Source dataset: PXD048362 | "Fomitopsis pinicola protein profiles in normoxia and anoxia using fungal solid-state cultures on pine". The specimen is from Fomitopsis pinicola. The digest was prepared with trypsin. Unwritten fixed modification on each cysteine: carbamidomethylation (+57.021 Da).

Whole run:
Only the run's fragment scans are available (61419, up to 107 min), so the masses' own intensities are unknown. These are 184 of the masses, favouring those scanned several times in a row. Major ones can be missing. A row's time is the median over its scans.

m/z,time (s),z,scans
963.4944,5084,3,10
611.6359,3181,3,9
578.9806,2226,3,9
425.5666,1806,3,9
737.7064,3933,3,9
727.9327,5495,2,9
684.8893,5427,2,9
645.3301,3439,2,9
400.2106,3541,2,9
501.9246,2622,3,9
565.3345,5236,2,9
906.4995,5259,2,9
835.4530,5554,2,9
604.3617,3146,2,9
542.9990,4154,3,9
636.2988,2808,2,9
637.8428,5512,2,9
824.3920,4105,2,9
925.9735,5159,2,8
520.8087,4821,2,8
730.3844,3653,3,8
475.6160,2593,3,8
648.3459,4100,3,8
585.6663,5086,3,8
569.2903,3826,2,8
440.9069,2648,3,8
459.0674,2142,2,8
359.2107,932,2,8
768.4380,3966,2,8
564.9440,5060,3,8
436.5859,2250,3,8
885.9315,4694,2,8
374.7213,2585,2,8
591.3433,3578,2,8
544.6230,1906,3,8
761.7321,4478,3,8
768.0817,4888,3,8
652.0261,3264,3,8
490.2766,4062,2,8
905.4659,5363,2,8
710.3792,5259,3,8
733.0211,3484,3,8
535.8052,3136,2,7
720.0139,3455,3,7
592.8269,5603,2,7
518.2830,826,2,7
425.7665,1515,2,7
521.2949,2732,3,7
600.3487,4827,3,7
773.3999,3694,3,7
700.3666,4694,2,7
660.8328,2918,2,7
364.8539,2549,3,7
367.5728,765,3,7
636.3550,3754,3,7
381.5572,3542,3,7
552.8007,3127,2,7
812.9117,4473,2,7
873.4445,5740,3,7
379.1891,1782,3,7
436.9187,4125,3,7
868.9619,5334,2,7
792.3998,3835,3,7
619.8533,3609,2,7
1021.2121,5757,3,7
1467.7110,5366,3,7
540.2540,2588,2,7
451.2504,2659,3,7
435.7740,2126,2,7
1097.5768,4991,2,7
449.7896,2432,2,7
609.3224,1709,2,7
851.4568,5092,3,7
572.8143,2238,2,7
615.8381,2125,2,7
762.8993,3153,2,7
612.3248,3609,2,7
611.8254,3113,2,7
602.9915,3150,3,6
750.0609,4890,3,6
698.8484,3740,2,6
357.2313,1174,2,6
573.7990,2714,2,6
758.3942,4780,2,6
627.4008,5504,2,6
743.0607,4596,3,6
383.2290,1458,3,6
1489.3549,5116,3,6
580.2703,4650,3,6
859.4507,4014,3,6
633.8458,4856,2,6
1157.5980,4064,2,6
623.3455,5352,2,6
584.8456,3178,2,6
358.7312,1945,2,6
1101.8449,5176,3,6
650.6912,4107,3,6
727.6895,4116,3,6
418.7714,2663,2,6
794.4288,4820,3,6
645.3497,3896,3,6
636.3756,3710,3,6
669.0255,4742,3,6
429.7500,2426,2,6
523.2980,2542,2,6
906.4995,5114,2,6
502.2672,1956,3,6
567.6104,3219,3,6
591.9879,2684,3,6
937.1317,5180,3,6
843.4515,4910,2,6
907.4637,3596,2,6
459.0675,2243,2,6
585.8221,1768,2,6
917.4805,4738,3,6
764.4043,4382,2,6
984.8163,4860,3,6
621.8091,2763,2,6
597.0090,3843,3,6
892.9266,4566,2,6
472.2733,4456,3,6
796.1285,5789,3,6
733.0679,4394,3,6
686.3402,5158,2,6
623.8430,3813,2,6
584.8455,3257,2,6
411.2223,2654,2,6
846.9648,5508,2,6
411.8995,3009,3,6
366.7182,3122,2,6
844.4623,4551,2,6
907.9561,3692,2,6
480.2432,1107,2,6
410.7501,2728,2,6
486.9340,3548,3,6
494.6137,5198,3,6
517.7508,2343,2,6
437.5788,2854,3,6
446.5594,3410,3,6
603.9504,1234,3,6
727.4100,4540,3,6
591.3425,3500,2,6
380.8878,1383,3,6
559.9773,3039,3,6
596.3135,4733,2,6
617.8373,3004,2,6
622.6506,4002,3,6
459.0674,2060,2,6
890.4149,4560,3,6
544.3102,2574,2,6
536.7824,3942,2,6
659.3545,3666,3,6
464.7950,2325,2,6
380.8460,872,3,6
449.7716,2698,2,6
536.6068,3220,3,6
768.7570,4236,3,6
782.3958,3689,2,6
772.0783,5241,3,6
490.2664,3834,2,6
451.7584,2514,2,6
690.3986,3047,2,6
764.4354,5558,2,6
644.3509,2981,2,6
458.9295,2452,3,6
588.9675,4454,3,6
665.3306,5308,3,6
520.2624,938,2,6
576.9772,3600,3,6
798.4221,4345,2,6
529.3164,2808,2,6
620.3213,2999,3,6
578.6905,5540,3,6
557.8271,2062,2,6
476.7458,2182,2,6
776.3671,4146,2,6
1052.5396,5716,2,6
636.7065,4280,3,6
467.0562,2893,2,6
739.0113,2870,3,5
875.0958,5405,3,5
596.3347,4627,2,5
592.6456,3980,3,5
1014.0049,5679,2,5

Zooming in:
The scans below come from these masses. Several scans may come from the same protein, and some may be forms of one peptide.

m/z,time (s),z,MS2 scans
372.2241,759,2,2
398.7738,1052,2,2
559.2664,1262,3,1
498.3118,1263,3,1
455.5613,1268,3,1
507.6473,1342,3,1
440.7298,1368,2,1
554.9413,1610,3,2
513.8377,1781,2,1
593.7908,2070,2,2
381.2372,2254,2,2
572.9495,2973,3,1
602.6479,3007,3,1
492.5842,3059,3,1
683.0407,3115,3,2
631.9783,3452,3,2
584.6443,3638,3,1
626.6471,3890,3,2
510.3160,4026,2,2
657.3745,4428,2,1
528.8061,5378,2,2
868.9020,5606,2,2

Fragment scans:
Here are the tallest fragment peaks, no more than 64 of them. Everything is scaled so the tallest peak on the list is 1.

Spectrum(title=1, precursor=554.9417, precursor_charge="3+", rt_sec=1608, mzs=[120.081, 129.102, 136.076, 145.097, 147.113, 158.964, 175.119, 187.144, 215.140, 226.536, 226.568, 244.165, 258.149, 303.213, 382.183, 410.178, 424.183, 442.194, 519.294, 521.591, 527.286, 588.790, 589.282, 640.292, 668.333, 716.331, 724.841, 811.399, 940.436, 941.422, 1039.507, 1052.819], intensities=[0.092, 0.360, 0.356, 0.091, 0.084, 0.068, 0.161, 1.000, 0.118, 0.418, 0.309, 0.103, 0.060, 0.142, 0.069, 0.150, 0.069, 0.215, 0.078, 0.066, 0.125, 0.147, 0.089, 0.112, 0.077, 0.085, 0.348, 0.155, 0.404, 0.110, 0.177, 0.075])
Labelled peaks: 175.12 y1 | 303.21 y2 | 519.29 y4 | 811.40 y6 | 940.44 y7 | 1039.51 y8 | 588.79 y9(2+) | 724.84 y12(2+) | 215.14 b2 | 716.33 y12-NH3(2+) | 187.14 a2 | 410.18 NSAH internal | 136.08 immonium Y
Candidate peptides:
* TINSAHVEYESEKR 99%

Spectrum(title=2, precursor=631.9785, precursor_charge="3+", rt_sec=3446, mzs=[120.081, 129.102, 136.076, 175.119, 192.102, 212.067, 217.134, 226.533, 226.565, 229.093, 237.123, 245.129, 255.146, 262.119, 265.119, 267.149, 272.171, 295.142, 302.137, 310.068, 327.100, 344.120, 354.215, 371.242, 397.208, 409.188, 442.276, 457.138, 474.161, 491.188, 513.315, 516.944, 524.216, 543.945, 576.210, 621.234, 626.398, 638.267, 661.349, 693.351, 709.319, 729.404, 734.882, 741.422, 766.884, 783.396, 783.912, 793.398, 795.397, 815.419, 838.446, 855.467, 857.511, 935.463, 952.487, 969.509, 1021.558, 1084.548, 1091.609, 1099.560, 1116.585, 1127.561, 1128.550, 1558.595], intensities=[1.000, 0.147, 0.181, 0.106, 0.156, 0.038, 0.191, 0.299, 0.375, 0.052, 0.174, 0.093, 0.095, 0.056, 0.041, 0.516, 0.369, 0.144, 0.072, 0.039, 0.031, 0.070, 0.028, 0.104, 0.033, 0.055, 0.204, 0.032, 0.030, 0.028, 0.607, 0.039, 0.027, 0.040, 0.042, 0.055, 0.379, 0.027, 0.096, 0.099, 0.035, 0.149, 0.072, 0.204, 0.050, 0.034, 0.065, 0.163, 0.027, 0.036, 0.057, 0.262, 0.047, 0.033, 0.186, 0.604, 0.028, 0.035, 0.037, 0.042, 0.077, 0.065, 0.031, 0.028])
Labelled peaks: 175.12 y1 | 793.40 y6 | 397.21 y6(2+) | 1084.55 y8 | 693.35 y11(2+) | 766.88 y12(2+) | 815.42 y13(2+) | 543.95 y13(3+) | 265.12 b2 | 729.40 y6-CH4SO | 1091.61 y9-CH4SO | 661.35 y11-CH4SO(2+) | 734.88 y12-CH4SO(2+) | 237.12 a2 | 302.14 TEA internal | 354.22 KPQ internal | 709.32 PFTEAY internal | 120.08 immonium F | 136.08 immonium Y
Candidate peptides:
* YTPFTEAYKPQVFM(+15.99)R 90%
Probable second peptide in the scan: FFNNDIAAVPR, 2+, precursor 632.33. Ions: 272.17 y2 | 295.14 b2 | 371.24 y3 | 409.19 b3 | 442.28 y4 | 513.32 y5 | 626.40 y6 | 855.47 y8 | 969.51 y9 | 1116.59 y10

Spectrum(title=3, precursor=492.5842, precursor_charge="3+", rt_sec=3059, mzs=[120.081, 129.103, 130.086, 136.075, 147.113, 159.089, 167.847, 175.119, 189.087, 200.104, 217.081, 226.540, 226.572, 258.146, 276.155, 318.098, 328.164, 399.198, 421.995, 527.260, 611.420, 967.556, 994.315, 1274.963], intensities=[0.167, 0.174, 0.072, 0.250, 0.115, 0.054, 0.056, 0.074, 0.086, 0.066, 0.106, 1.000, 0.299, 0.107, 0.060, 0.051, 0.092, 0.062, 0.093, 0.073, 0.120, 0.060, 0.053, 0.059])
Labelled peaks: 147.11 y1 | 399.20 y3 | 200.10 y3(2+) | 527.26 y4 | 967.56 y8 | 217.08 b2 | 129.10 y1-H2O | 130.09 y1-NH3 | 189.09 a2 | 136.08 immonium Y
Candidate peptides:
* TDYETLLIQHDK 90%

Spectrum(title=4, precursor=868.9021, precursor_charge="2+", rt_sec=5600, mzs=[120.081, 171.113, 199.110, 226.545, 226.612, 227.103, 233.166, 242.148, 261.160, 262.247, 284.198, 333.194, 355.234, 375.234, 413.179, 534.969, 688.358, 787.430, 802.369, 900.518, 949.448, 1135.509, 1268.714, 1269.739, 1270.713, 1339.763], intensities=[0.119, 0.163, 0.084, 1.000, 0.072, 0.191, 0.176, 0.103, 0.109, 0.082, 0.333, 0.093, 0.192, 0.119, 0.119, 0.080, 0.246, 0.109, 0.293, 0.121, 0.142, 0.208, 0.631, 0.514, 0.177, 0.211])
Labelled peaks: 333.19 y2 | 802.37 y7 | 949.45 y8 | 1135.51 y9 | 261.16 b2 | 233.17 a2 | 120.08 immonium F
Candidate peptides:
* LFDPEWFGPEGEWK 90%
Probable second peptide in the scan: VALIAPTGLLVPTDLSR, 2+, precursor 868.52. Ions: 171.11 b2 | 284.20 b3 | 375.23 y3 | 688.36 y6 | 787.43 y7 | 900.52 y8 | 1268.71 y12 | 1339.76 y13

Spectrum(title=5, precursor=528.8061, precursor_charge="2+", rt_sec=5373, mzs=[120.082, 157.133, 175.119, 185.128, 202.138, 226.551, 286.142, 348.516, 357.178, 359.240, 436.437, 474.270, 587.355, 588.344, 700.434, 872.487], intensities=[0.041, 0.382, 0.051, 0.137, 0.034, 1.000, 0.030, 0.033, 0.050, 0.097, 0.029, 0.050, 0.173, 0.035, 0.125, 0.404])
Labelled peaks: 175.12 y1 | 359.24 y3 | 474.27 y4 | 587.36 y5 | 700.43 y6 | 872.49 y8 | 185.13 b2 | 357.18 b4 | 157.13 a2 | 286.14 LGD internal
Candidate peptides:
* ALGDILDALR 99%

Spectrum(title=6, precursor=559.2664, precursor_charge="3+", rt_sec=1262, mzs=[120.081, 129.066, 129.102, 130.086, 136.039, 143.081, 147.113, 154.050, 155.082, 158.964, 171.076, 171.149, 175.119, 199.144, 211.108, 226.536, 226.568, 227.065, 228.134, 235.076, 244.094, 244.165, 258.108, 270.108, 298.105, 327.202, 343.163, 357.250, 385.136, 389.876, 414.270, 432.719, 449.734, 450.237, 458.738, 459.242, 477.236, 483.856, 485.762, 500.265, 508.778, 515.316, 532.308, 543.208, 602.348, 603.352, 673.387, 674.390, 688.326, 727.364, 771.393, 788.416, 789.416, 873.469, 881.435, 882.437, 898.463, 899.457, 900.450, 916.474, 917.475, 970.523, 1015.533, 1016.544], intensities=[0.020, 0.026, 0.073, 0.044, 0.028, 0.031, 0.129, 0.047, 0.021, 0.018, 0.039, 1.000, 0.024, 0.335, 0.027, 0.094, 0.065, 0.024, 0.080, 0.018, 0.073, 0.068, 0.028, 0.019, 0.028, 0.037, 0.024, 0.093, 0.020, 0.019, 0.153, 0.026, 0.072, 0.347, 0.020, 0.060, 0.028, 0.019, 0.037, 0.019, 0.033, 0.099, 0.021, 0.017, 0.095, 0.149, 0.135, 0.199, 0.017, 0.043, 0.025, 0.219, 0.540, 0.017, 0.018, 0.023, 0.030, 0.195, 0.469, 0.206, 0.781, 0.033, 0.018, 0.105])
Labelled peaks: 147.11 y1 | 244.17 y2 | 414.27 y4 | 873.47 y8 | 970.52 y9 | 485.76 y9(2+) | 235.08 b2 | 129.10 y1-H2O | 130.09 y1-NH3 | 171.08 b2-CH4SO
Candidate peptides:
* SM(+15.99)GAEVDPTDDKAVPK 90%
Probable second peptide in the scan: VVQDASTGPLK, 2+, precursor 557.81. Ions: 199.14 b2 | 327.20 b3 | 357.25 y3 | 515.32 y5 | 602.35 y6 | 673.39 y7 | 788.42 y8 | 916.47 y9

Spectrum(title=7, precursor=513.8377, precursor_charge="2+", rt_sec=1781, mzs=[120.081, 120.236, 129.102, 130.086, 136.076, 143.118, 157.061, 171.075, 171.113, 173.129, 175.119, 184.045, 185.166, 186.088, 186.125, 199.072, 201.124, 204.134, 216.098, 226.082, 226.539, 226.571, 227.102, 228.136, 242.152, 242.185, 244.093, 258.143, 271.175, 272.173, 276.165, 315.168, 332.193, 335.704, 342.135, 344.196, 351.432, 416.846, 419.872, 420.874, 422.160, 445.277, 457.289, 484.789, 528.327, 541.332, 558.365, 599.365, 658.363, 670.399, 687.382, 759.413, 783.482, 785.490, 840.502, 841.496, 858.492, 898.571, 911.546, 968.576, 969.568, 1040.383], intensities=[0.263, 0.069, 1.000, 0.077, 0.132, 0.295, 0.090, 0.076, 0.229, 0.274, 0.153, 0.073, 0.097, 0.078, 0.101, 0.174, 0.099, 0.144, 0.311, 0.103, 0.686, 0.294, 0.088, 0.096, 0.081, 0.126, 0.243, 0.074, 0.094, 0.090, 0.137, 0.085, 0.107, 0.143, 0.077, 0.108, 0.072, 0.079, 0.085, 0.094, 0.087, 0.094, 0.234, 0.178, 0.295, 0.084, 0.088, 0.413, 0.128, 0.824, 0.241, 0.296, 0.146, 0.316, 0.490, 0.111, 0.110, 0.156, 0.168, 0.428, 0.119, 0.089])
Labelled peaks: 204.13 y2 | 332.19 y3 | 445.28 y4 | 558.37 y5 | 785.49 y7 | 898.57 y8 | 242.19 b2 | 129.10 y1-H2O | 130.09 y1-NH3 | 186.13 y2-H2O | 315.17 y3-NH3 | 541.33 y5-NH3 | 271.18 y5-NH3(2+)
Candidate peptides:
* KLVQLLQGK 90%

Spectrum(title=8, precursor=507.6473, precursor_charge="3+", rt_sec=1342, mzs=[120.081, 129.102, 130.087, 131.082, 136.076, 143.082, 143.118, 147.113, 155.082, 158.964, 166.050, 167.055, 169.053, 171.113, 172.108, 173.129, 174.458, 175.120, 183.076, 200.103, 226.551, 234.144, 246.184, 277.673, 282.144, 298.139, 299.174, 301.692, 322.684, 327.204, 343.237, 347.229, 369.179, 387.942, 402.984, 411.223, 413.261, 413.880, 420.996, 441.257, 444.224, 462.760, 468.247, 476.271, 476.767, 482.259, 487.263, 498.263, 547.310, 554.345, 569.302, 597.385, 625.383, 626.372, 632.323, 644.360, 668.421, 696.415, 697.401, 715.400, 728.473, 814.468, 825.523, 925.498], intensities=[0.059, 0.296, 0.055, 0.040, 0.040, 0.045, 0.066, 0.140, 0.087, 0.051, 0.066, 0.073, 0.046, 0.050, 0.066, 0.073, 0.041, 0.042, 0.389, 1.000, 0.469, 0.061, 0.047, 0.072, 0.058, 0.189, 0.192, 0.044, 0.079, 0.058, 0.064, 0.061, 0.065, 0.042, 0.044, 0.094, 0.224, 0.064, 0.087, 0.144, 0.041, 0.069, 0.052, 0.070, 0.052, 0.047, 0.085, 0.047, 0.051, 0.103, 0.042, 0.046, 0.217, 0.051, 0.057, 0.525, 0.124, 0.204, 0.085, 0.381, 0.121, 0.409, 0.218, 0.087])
Labelled peaks: 147.11 y1 | 246.18 y2 | 343.24 y3 | 728.47 y7 | 825.52 y8 | 413.26 y8(2+) | 441.26 b4 | 554.35 b5 | 277.67 b5(2+) | 625.38 b6 | 696.42 b7 | 129.10 y1-H2O | 130.09 y1-NH3 | 597.39 a6 | 668.42 a7
Candidate peptides:
* RGQVIAAPGSIKPVK 99%
Probable second peptide in the scan: AQVAPAELSK, 2+, precursor 507.29. Ions: 200.10 b2 | 234.14 y2 | 299.17 b3 | 347.23 y3 | 476.27 y4 | 547.31 y5 | 644.36 y6 | 715.40 y7 | 814.47 y8

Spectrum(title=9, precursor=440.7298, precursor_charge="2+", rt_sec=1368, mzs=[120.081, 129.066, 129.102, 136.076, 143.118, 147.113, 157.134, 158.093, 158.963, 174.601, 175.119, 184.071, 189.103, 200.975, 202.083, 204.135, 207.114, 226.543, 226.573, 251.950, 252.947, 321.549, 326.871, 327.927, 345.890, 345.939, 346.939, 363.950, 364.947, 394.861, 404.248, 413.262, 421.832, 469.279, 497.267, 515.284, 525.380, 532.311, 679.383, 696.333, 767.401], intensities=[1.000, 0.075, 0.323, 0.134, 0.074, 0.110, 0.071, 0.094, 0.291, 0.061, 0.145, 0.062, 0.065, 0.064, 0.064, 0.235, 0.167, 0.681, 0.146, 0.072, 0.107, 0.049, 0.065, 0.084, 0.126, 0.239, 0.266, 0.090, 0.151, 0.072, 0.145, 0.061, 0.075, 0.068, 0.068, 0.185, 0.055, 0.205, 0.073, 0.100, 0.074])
Labelled peaks: 147.11 y1 | 204.14 y2 | 404.25 y4 | 532.31 y5 | 679.38 y6 | 202.08 b3 | 129.10 y1-H2O | 515.28 y5-NH3 | 184.07 b3-H2O | 120.08 immonium F
Candidate peptides:
* GGSFQSLGK 99%

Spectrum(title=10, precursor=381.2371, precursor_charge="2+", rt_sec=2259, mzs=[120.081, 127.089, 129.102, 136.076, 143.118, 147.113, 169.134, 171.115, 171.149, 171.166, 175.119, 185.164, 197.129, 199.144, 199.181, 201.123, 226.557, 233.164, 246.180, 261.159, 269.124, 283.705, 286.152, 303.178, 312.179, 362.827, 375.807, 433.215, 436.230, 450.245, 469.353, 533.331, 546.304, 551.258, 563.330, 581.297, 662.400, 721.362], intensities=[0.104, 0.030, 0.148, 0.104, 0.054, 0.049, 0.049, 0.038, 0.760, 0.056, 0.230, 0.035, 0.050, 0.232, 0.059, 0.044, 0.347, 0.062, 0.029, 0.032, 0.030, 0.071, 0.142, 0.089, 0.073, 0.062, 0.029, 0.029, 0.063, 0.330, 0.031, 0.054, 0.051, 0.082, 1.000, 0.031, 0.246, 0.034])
Labelled peaks: none made
Candidate peptides: not identified

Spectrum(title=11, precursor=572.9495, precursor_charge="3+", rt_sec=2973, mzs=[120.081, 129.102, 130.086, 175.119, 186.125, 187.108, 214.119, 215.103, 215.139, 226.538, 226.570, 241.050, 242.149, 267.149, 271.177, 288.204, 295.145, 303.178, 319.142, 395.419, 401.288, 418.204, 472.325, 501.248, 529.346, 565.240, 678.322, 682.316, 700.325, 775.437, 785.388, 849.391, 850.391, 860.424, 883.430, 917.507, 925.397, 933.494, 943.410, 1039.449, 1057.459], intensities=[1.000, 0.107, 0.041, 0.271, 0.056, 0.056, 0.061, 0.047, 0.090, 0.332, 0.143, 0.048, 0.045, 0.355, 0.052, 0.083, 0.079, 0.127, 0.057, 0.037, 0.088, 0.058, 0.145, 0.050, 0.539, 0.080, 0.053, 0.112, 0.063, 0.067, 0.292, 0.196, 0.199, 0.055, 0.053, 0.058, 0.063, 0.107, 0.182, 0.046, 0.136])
Labelled peaks: 175.12 y1 | 288.20 y2 | 401.29 y3 | 472.33 y4 | 529.35 y5 | 700.33 b6 | 943.41 b9 | 1057.46 b10 | 271.18 y2-NH3 | 785.39 y15-H2O(2+) | 682.32 b6-H2O | 925.40 b9-H2O | 1039.45 b10-H2O | 215.14 a2 | 242.15 GAL internal
Candidate peptides:
* ELDRGEAGDNMGALLR 99%
Probable second peptide in the scan: FFGNLM(+15.99)DAGR, 2+, precursor 572.27. Ions: 295.15 b2 | 303.18 y3 | 418.20 y4 | 565.24 y5 | 678.32 y6 | 849.39 y8

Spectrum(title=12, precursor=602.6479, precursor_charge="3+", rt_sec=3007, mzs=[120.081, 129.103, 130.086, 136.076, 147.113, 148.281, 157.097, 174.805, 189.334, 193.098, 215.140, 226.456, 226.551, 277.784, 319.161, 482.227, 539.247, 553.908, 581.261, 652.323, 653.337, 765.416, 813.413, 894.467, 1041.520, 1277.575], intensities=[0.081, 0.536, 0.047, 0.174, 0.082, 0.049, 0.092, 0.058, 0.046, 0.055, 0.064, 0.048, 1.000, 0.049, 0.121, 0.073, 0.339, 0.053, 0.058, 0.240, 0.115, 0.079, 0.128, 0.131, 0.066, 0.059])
Labelled peaks: 147.11 y1 | 319.16 y3 | 482.23 y4 | 539.25 y5 | 652.32 y6 | 765.42 y7 | 894.47 y8 | 157.10 b2 | 813.41 b8 | 1041.52 b10 | 130.09 y1-NH3 | 1277.58 y12-NH3 | 129.10 a2 | 136.08 immonium Y
Candidate peptides:
* GVINKGDEVEIIGYGDK 99%

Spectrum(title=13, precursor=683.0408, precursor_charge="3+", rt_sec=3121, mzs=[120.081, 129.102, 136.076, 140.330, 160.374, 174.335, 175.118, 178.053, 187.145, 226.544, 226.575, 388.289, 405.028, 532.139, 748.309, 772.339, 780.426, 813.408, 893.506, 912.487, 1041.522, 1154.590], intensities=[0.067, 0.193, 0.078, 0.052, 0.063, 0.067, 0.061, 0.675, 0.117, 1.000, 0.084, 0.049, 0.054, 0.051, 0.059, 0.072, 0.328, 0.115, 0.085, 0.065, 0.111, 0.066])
Against scan 12, the neutral mass is about 241.18 Da heavier. Shared peaks include scan 12's b8 and b10. Shifted by that mass: that scan's y1 to 388.29 (y3 here), y5 to 780.43 (y7 here), y6 to 893.51 (y8 here).
Labelled peaks: 388.29 y3 | 780.43 y7 | 893.51 y8 | 813.41 b8 | 912.49 b9 | 1041.52 b10 | 1154.59 b11 | 129.10 a2 | 136.08 immonium Y
Candidate peptides:
* GVINKGDEVEIIGYGDKLK 90%

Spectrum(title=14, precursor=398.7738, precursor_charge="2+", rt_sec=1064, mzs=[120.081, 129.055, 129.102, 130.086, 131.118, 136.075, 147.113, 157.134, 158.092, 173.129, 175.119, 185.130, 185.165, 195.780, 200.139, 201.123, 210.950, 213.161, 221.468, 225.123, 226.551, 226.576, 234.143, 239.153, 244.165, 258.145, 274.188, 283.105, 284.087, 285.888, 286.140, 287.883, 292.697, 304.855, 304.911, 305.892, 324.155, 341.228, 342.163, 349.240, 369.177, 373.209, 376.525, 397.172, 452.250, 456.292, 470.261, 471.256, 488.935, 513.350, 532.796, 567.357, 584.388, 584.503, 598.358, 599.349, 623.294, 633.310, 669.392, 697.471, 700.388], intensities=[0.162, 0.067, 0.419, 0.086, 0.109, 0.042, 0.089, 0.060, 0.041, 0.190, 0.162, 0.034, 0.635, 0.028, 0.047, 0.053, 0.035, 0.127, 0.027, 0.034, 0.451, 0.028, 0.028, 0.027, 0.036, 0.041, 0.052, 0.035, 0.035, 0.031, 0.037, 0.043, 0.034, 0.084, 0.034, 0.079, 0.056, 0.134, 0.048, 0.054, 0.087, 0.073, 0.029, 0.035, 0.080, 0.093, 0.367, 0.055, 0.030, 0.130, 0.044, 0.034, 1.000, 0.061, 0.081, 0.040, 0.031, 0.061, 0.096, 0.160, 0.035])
Labelled peaks: 147.11 y1 | 244.17 y2 | 513.35 y4 | 584.39 y5 | 292.70 y5(2+) | 697.47 y6 | 349.24 y6(2+) | 213.16 b2 | 129.10 y1-H2O | 130.09 y1-NH3 | 567.36 y5-NH3 | 185.17 a2 | 341.23 ALR internal
Candidate peptides:
* VIALRPK 65%
* something unlisted 35%
Probable second peptide in the scan: LQGDLAKPPEK, 3+, precursor 399.23. Ions: 373.21 y3 | 470.26 y4 | 598.36 y5 | 669.39 y6

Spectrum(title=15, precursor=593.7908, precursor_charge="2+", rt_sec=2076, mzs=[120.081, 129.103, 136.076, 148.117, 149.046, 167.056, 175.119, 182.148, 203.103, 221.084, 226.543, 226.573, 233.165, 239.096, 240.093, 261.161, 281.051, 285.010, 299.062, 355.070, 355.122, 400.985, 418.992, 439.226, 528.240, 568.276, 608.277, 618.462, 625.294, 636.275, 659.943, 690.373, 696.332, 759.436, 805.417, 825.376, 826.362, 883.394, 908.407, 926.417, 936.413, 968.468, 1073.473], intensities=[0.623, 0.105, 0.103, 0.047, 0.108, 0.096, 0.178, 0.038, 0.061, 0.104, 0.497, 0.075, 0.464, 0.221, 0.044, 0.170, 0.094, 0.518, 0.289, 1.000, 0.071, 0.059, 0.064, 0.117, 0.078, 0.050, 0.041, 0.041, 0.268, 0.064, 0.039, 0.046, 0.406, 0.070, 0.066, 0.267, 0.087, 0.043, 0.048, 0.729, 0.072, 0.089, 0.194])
Labelled peaks: 175.12 y1 | 439.23 y3 | 568.28 y4 | 625.29 y5 | 696.33 y6 | 825.38 y7 | 926.42 y8 | 1073.47 y9 | 261.16 b2 | 608.28 y5-NH3 | 908.41 y8-H2O | 528.24 y9-H2O(2+) | 233.17 a2 | 120.08 immonium F | 136.08 immonium Y
Candidate peptides:
* IFTEAGETYR 99%

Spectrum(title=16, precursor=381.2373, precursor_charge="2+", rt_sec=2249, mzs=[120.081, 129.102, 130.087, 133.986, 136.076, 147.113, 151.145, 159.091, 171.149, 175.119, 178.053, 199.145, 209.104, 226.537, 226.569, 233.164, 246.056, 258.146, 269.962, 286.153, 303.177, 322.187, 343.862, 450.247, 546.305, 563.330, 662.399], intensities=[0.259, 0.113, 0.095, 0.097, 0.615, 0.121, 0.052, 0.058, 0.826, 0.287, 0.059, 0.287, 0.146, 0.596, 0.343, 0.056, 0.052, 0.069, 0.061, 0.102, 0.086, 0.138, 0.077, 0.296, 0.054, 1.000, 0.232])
Labelled peaks: 175.12 y1 | 563.33 y5 | 662.40 y6 | 199.15 b2 | 546.31 y5-NH3 | 171.15 a2 | 120.08 immonium F
Candidate peptides:
* VVAFVAR 40%
* something unlisted 60%

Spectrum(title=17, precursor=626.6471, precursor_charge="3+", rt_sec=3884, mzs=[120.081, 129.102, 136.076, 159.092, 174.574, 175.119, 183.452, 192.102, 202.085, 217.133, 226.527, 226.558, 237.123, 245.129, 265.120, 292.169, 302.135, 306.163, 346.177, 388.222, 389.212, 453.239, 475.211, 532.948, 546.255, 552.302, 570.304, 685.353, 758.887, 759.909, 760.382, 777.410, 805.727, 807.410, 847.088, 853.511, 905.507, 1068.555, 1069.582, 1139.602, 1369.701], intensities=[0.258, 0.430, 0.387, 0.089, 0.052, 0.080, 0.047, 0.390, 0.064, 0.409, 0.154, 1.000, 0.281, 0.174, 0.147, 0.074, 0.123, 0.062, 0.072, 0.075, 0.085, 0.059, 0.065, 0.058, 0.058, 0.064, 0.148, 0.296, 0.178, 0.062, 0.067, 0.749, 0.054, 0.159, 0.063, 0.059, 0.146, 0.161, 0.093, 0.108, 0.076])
Relative to scan 2, this peptide measures about 15.99 Da lighter. The peaks in common include that scan's b2 and y1. Moved by the same mass, divided by the ion's charge: that scan's y6 to 777.41, y6(2+) to 389.21, y8 to 1068.56, y11(2+) to 685.35, y12(2+) to 758.89.
Labelled peaks: 175.12 y1 | 306.16 y2 | 552.30 y4 | 777.41 y6 | 389.21 y6(2+) | 905.51 y7 | 1068.56 y8 | 1139.60 y9 | 570.30 y9(2+) | 1369.70 y11 | 685.35 y11(2+) | 758.89 y12(2+) | 807.41 y13(2+) | 265.12 b2 | 760.38 y6-NH3 | 237.12 a2 | 217.13 PF-CO internal | 245.13 PF internal | 292.17 YK internal | 302.14 TEA internal | 346.18 TPF internal | 546.26 PFTEA internal | 120.08 immonium F | 136.08 immonium Y
Candidate peptides:
* YTPFTEAYKPQVFMR 99%

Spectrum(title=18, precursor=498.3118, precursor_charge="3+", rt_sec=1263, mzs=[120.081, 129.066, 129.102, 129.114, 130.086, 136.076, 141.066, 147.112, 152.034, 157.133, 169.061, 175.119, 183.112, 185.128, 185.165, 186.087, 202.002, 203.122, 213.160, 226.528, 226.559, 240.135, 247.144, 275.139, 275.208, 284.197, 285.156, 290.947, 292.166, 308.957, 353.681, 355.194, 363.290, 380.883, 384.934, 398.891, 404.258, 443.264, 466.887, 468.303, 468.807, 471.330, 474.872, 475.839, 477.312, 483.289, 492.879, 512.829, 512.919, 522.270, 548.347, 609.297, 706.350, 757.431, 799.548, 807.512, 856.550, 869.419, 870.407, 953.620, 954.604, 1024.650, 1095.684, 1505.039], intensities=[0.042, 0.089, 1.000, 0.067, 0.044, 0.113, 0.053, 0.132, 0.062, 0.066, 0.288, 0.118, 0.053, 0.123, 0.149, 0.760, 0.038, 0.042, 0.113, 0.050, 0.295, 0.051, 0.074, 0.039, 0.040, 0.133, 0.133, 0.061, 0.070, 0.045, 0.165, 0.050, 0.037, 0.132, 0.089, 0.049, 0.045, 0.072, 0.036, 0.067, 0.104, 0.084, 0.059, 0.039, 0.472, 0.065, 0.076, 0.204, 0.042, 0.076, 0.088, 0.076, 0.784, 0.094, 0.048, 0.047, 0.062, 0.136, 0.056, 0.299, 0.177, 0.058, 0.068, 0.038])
Labelled peaks: 147.11 y1 | 275.21 y2 | 471.33 y4 | 799.55 y7 | 856.55 y8 | 953.62 y9 | 477.31 y9(2+) | 1024.65 y10 | 512.83 y10(2+) | 1095.68 y11 | 548.35 y11(2+) | 186.09 b2 | 285.16 b3 | 129.10 y1-H2O | 130.09 y1-NH3 | 468.30 y9-H2O(2+) | 169.06 b2-NH3 | 240.14 AAP internal | 284.20 VIA internal | 355.19 PGSI internal | 483.29 PGSIK internal
Candidate peptides:
* GQVIAAPGSIKPVKK 99%
Probable second peptide in the scan: KYPSFAER, 2+, precursor 499.26. Ions: 175.12 y1 | 292.17 b2 | 522.27 y4 | 609.30 y5 | 706.35 y6 | 869.42 y7

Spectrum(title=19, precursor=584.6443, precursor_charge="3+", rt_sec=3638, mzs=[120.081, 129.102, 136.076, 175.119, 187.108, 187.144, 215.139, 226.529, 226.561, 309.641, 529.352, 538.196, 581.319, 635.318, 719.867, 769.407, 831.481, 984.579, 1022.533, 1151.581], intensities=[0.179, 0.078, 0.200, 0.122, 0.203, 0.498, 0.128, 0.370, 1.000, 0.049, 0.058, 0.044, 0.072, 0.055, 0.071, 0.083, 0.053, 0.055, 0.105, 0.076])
Labelled peaks: 175.12 y1 | 1022.53 y8 | 1151.58 y9 | 719.87 y12(2+) | 769.41 y13(2+) | 215.14 b2 | 187.14 a2 | 120.08 immonium F
Candidate peptides:
* TIVTSVETFNKELDR 90%

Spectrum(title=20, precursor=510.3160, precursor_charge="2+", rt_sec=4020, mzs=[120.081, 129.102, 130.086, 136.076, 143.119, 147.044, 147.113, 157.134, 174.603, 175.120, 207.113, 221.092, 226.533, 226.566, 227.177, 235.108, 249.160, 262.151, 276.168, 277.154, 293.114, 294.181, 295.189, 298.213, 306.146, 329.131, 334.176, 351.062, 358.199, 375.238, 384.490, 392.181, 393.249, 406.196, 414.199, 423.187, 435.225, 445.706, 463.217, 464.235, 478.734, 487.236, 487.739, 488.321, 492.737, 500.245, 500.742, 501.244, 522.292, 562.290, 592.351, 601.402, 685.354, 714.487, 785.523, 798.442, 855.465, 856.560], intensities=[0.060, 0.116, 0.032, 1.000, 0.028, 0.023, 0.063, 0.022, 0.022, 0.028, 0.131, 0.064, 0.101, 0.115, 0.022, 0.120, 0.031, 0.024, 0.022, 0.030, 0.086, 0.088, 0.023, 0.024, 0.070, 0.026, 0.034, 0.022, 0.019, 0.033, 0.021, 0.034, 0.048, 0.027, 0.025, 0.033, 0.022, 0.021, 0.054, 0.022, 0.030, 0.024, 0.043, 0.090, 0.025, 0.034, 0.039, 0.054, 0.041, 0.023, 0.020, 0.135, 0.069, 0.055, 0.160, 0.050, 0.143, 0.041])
Labelled peaks: 175.12 y1 | 262.15 y2 | 375.24 y3 | 488.32 y4 | 601.40 y5 | 714.49 y6 | 785.52 y7 | 856.56 y8 | 235.11 b2 | 306.15 b3 | 207.11 a2 | 227.18 LL internal | 298.21 ALL internal | 136.08 immonium Y
Candidate peptides:
* YAALLIISR 99%
Probable second peptide in the scan: YGLYEVFK, 2+, precursor 509.77. Ions: 147.11 y1 | 221.09 b2 | 294.18 y2 | 334.18 b3 | 393.25 y3 | 522.29 y4 | 685.35 y5 | 798.44 y6 | 855.47 y7

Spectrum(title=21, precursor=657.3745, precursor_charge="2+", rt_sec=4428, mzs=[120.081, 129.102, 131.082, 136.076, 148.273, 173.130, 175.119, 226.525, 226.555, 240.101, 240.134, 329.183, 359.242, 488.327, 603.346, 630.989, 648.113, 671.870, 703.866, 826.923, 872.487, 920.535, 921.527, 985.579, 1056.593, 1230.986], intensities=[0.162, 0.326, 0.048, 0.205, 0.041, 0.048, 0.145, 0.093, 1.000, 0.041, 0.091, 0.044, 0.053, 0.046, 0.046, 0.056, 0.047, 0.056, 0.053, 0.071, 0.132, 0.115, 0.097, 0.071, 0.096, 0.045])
Relative to scan 5, this peptide measures about 257.14 Da heavier. The peaks in common include scan 5's y1, y3 and y8.
Labelled peaks: 175.12 y1 | 359.24 y3 | 872.49 y8 | 985.58 y9 | 329.18 b3 | 240.13 b2-H2O
Candidate peptides:
* EKALGDILDALR 90%

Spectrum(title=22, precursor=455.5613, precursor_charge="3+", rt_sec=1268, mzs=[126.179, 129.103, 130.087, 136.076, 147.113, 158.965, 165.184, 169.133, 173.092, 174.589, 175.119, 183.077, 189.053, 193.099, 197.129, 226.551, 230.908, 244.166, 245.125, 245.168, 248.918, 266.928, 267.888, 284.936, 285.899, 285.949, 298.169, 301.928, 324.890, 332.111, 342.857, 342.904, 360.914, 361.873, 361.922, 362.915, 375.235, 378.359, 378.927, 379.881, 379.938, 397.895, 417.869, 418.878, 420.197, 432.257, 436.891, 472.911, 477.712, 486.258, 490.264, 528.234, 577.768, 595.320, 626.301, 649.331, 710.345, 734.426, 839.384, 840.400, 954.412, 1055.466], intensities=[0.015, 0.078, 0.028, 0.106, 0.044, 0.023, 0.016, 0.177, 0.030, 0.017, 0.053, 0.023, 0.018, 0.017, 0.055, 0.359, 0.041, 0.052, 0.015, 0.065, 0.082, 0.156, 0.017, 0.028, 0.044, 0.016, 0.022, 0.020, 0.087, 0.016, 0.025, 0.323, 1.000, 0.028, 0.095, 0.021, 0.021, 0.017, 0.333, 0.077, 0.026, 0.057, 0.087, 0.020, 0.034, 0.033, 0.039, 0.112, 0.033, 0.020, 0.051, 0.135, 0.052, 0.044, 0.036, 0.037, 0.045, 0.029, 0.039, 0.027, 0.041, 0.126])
Labelled peaks: 175.12 y1 | 432.26 y3 | 595.32 y4 | 298.17 y4(2+) | 839.38 y6 | 420.20 y6(2+) | 954.41 y7 | 477.71 y7(2+) | 1055.47 y8 | 528.23 y8(2+) | 577.77 y9(2+) | 626.30 y10(2+) | 417.87 y10(3+) | 136.08 immonium Y
Candidate peptides:
* IPVTDDEYKER 98%

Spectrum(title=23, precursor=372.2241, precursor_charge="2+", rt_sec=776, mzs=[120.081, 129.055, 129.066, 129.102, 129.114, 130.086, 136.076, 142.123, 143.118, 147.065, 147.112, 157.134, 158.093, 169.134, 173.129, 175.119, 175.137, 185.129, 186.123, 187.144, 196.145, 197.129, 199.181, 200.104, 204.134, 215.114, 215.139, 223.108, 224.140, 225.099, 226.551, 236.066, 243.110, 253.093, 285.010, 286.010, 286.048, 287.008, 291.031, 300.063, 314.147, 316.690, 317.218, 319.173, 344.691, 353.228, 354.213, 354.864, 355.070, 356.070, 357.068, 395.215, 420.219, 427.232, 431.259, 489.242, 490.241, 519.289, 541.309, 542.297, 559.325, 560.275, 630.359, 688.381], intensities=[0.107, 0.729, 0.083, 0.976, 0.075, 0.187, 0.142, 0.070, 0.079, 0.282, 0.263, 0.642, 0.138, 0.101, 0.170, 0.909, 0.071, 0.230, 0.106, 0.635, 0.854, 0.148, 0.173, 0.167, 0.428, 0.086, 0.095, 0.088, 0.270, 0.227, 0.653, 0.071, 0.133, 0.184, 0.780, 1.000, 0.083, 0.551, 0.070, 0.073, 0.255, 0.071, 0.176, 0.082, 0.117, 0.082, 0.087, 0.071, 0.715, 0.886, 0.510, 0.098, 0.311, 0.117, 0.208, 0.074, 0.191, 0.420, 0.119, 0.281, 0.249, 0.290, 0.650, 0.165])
Labelled peaks: 147.11 y1 | 204.13 y2 | 317.22 y3 | 431.26 y4 | 559.33 y5 | 630.36 y6 | 185.13 b2 | 427.23 b4 | 129.10 y1-H2O | 130.09 y1-NH3 | 186.12 y2-H2O | 542.30 y5-NH3 | 157.13 a2
Candidate peptides:
* LAQNIGK 95%

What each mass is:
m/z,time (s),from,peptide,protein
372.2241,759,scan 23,LAQNIGK,Importin N-terminal domain-containing protein (S8G104)
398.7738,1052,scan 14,VIALRPK (uncertain),"Importin N-terminal domain-containing protein (S8G104), if the peptide is right"
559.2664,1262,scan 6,SM(+15.99)GAEVDPTDDKAVPK,Importin N-terminal domain-containing protein (S8G104)
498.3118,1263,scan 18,GQVIAAPGSIKPVKK,Elongation factor Tu (S8G0Q5)
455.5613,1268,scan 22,IPVTDDEYKER,Importin N-terminal domain-containing protein (S8G104)
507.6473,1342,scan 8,RGQVIAAPGSIKPVK,Elongation factor Tu (S8G0Q5)
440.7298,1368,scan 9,GGSFQSLGK,Glucosidase 2 subunit beta (S8EF42)
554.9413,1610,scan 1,TINSAHVEYESEKR,Elongation factor Tu (S8G0Q5)
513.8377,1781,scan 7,KLVQLLQGK,Importin N-terminal domain-containing protein (S8G104)
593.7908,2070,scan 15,IFTEAGETYR,Importin N-terminal domain-containing protein (S8G104)
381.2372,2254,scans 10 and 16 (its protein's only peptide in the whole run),VVAFVAR (only a guess),"Zn(2)-C6 fungal-type domain-containing protein (A0A165RNT2), if the peptide is right (rests on one peptide)"
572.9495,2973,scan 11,ELDRGEAGDNMGALLR,Elongation factor Tu (S8G0Q5)
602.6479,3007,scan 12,GVINKGDEVEIIGYGDK,Elongation factor Tu (S8G0Q5)
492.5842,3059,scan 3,TDYETLLIQHDK,Glucosidase 2 subunit beta (S8EF42)
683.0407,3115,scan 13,GVINKGDEVEIIGYGDKLK,Elongation factor Tu (S8G0Q5)
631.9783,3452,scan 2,YTPFTEAYKPQVFM(+15.99)R,Elongation factor Tu (S8G0Q5)
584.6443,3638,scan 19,TIVTSVETFNKELDR,Elongation factor Tu (S8G0Q5)
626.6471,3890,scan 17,YTPFTEAYKPQVFMR,Elongation factor Tu (S8G0Q5)
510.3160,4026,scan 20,YAALLIISR,Importin N-terminal domain-containing protein (S8G104)
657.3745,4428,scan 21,EKALGDILDALR,Glucosidase 2 subunit beta (S8EF42)
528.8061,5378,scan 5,ALGDILDALR,Glucosidase 2 subunit beta (S8EF42)
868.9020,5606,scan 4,LFDPEWFGPEGEWK,Glucosidase 2 subunit beta (S8EF42)

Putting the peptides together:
- Scans 1, 2, 8, 11, 12, 13, 17, 18 and 19: 8 peptides of Elongation factor Tu (FOMPIDRAFT_1022100, S8G0Q5, Fomitopsis schrenkii). These scans cover residues 123-136, 298-343, 352-367 and 383-397 of its 464 residues.
- Scans 3, 4, 5, 9 and 21: 5 peptides of Glucosidase 2 subunit beta (FOMPIDRAFT_1142619, S8EF42, Fomitopsis schrenkii). These scans cover residues 227-238, 310-321, 406-419 and 450-458 of its 541 residues.
- Scans 6, 7, 15, 20, 22 and 23: 6 peptides of Importin N-terminal domain-containing protein (FOMPIDRAFT_1141460, S8G104, Fomitopsis schrenkii). These scans cover residues 157-167, 291-300, 339-345, 441-456, 472-480 and 728-736 of its 932 residues. Scan 14 may belong here too.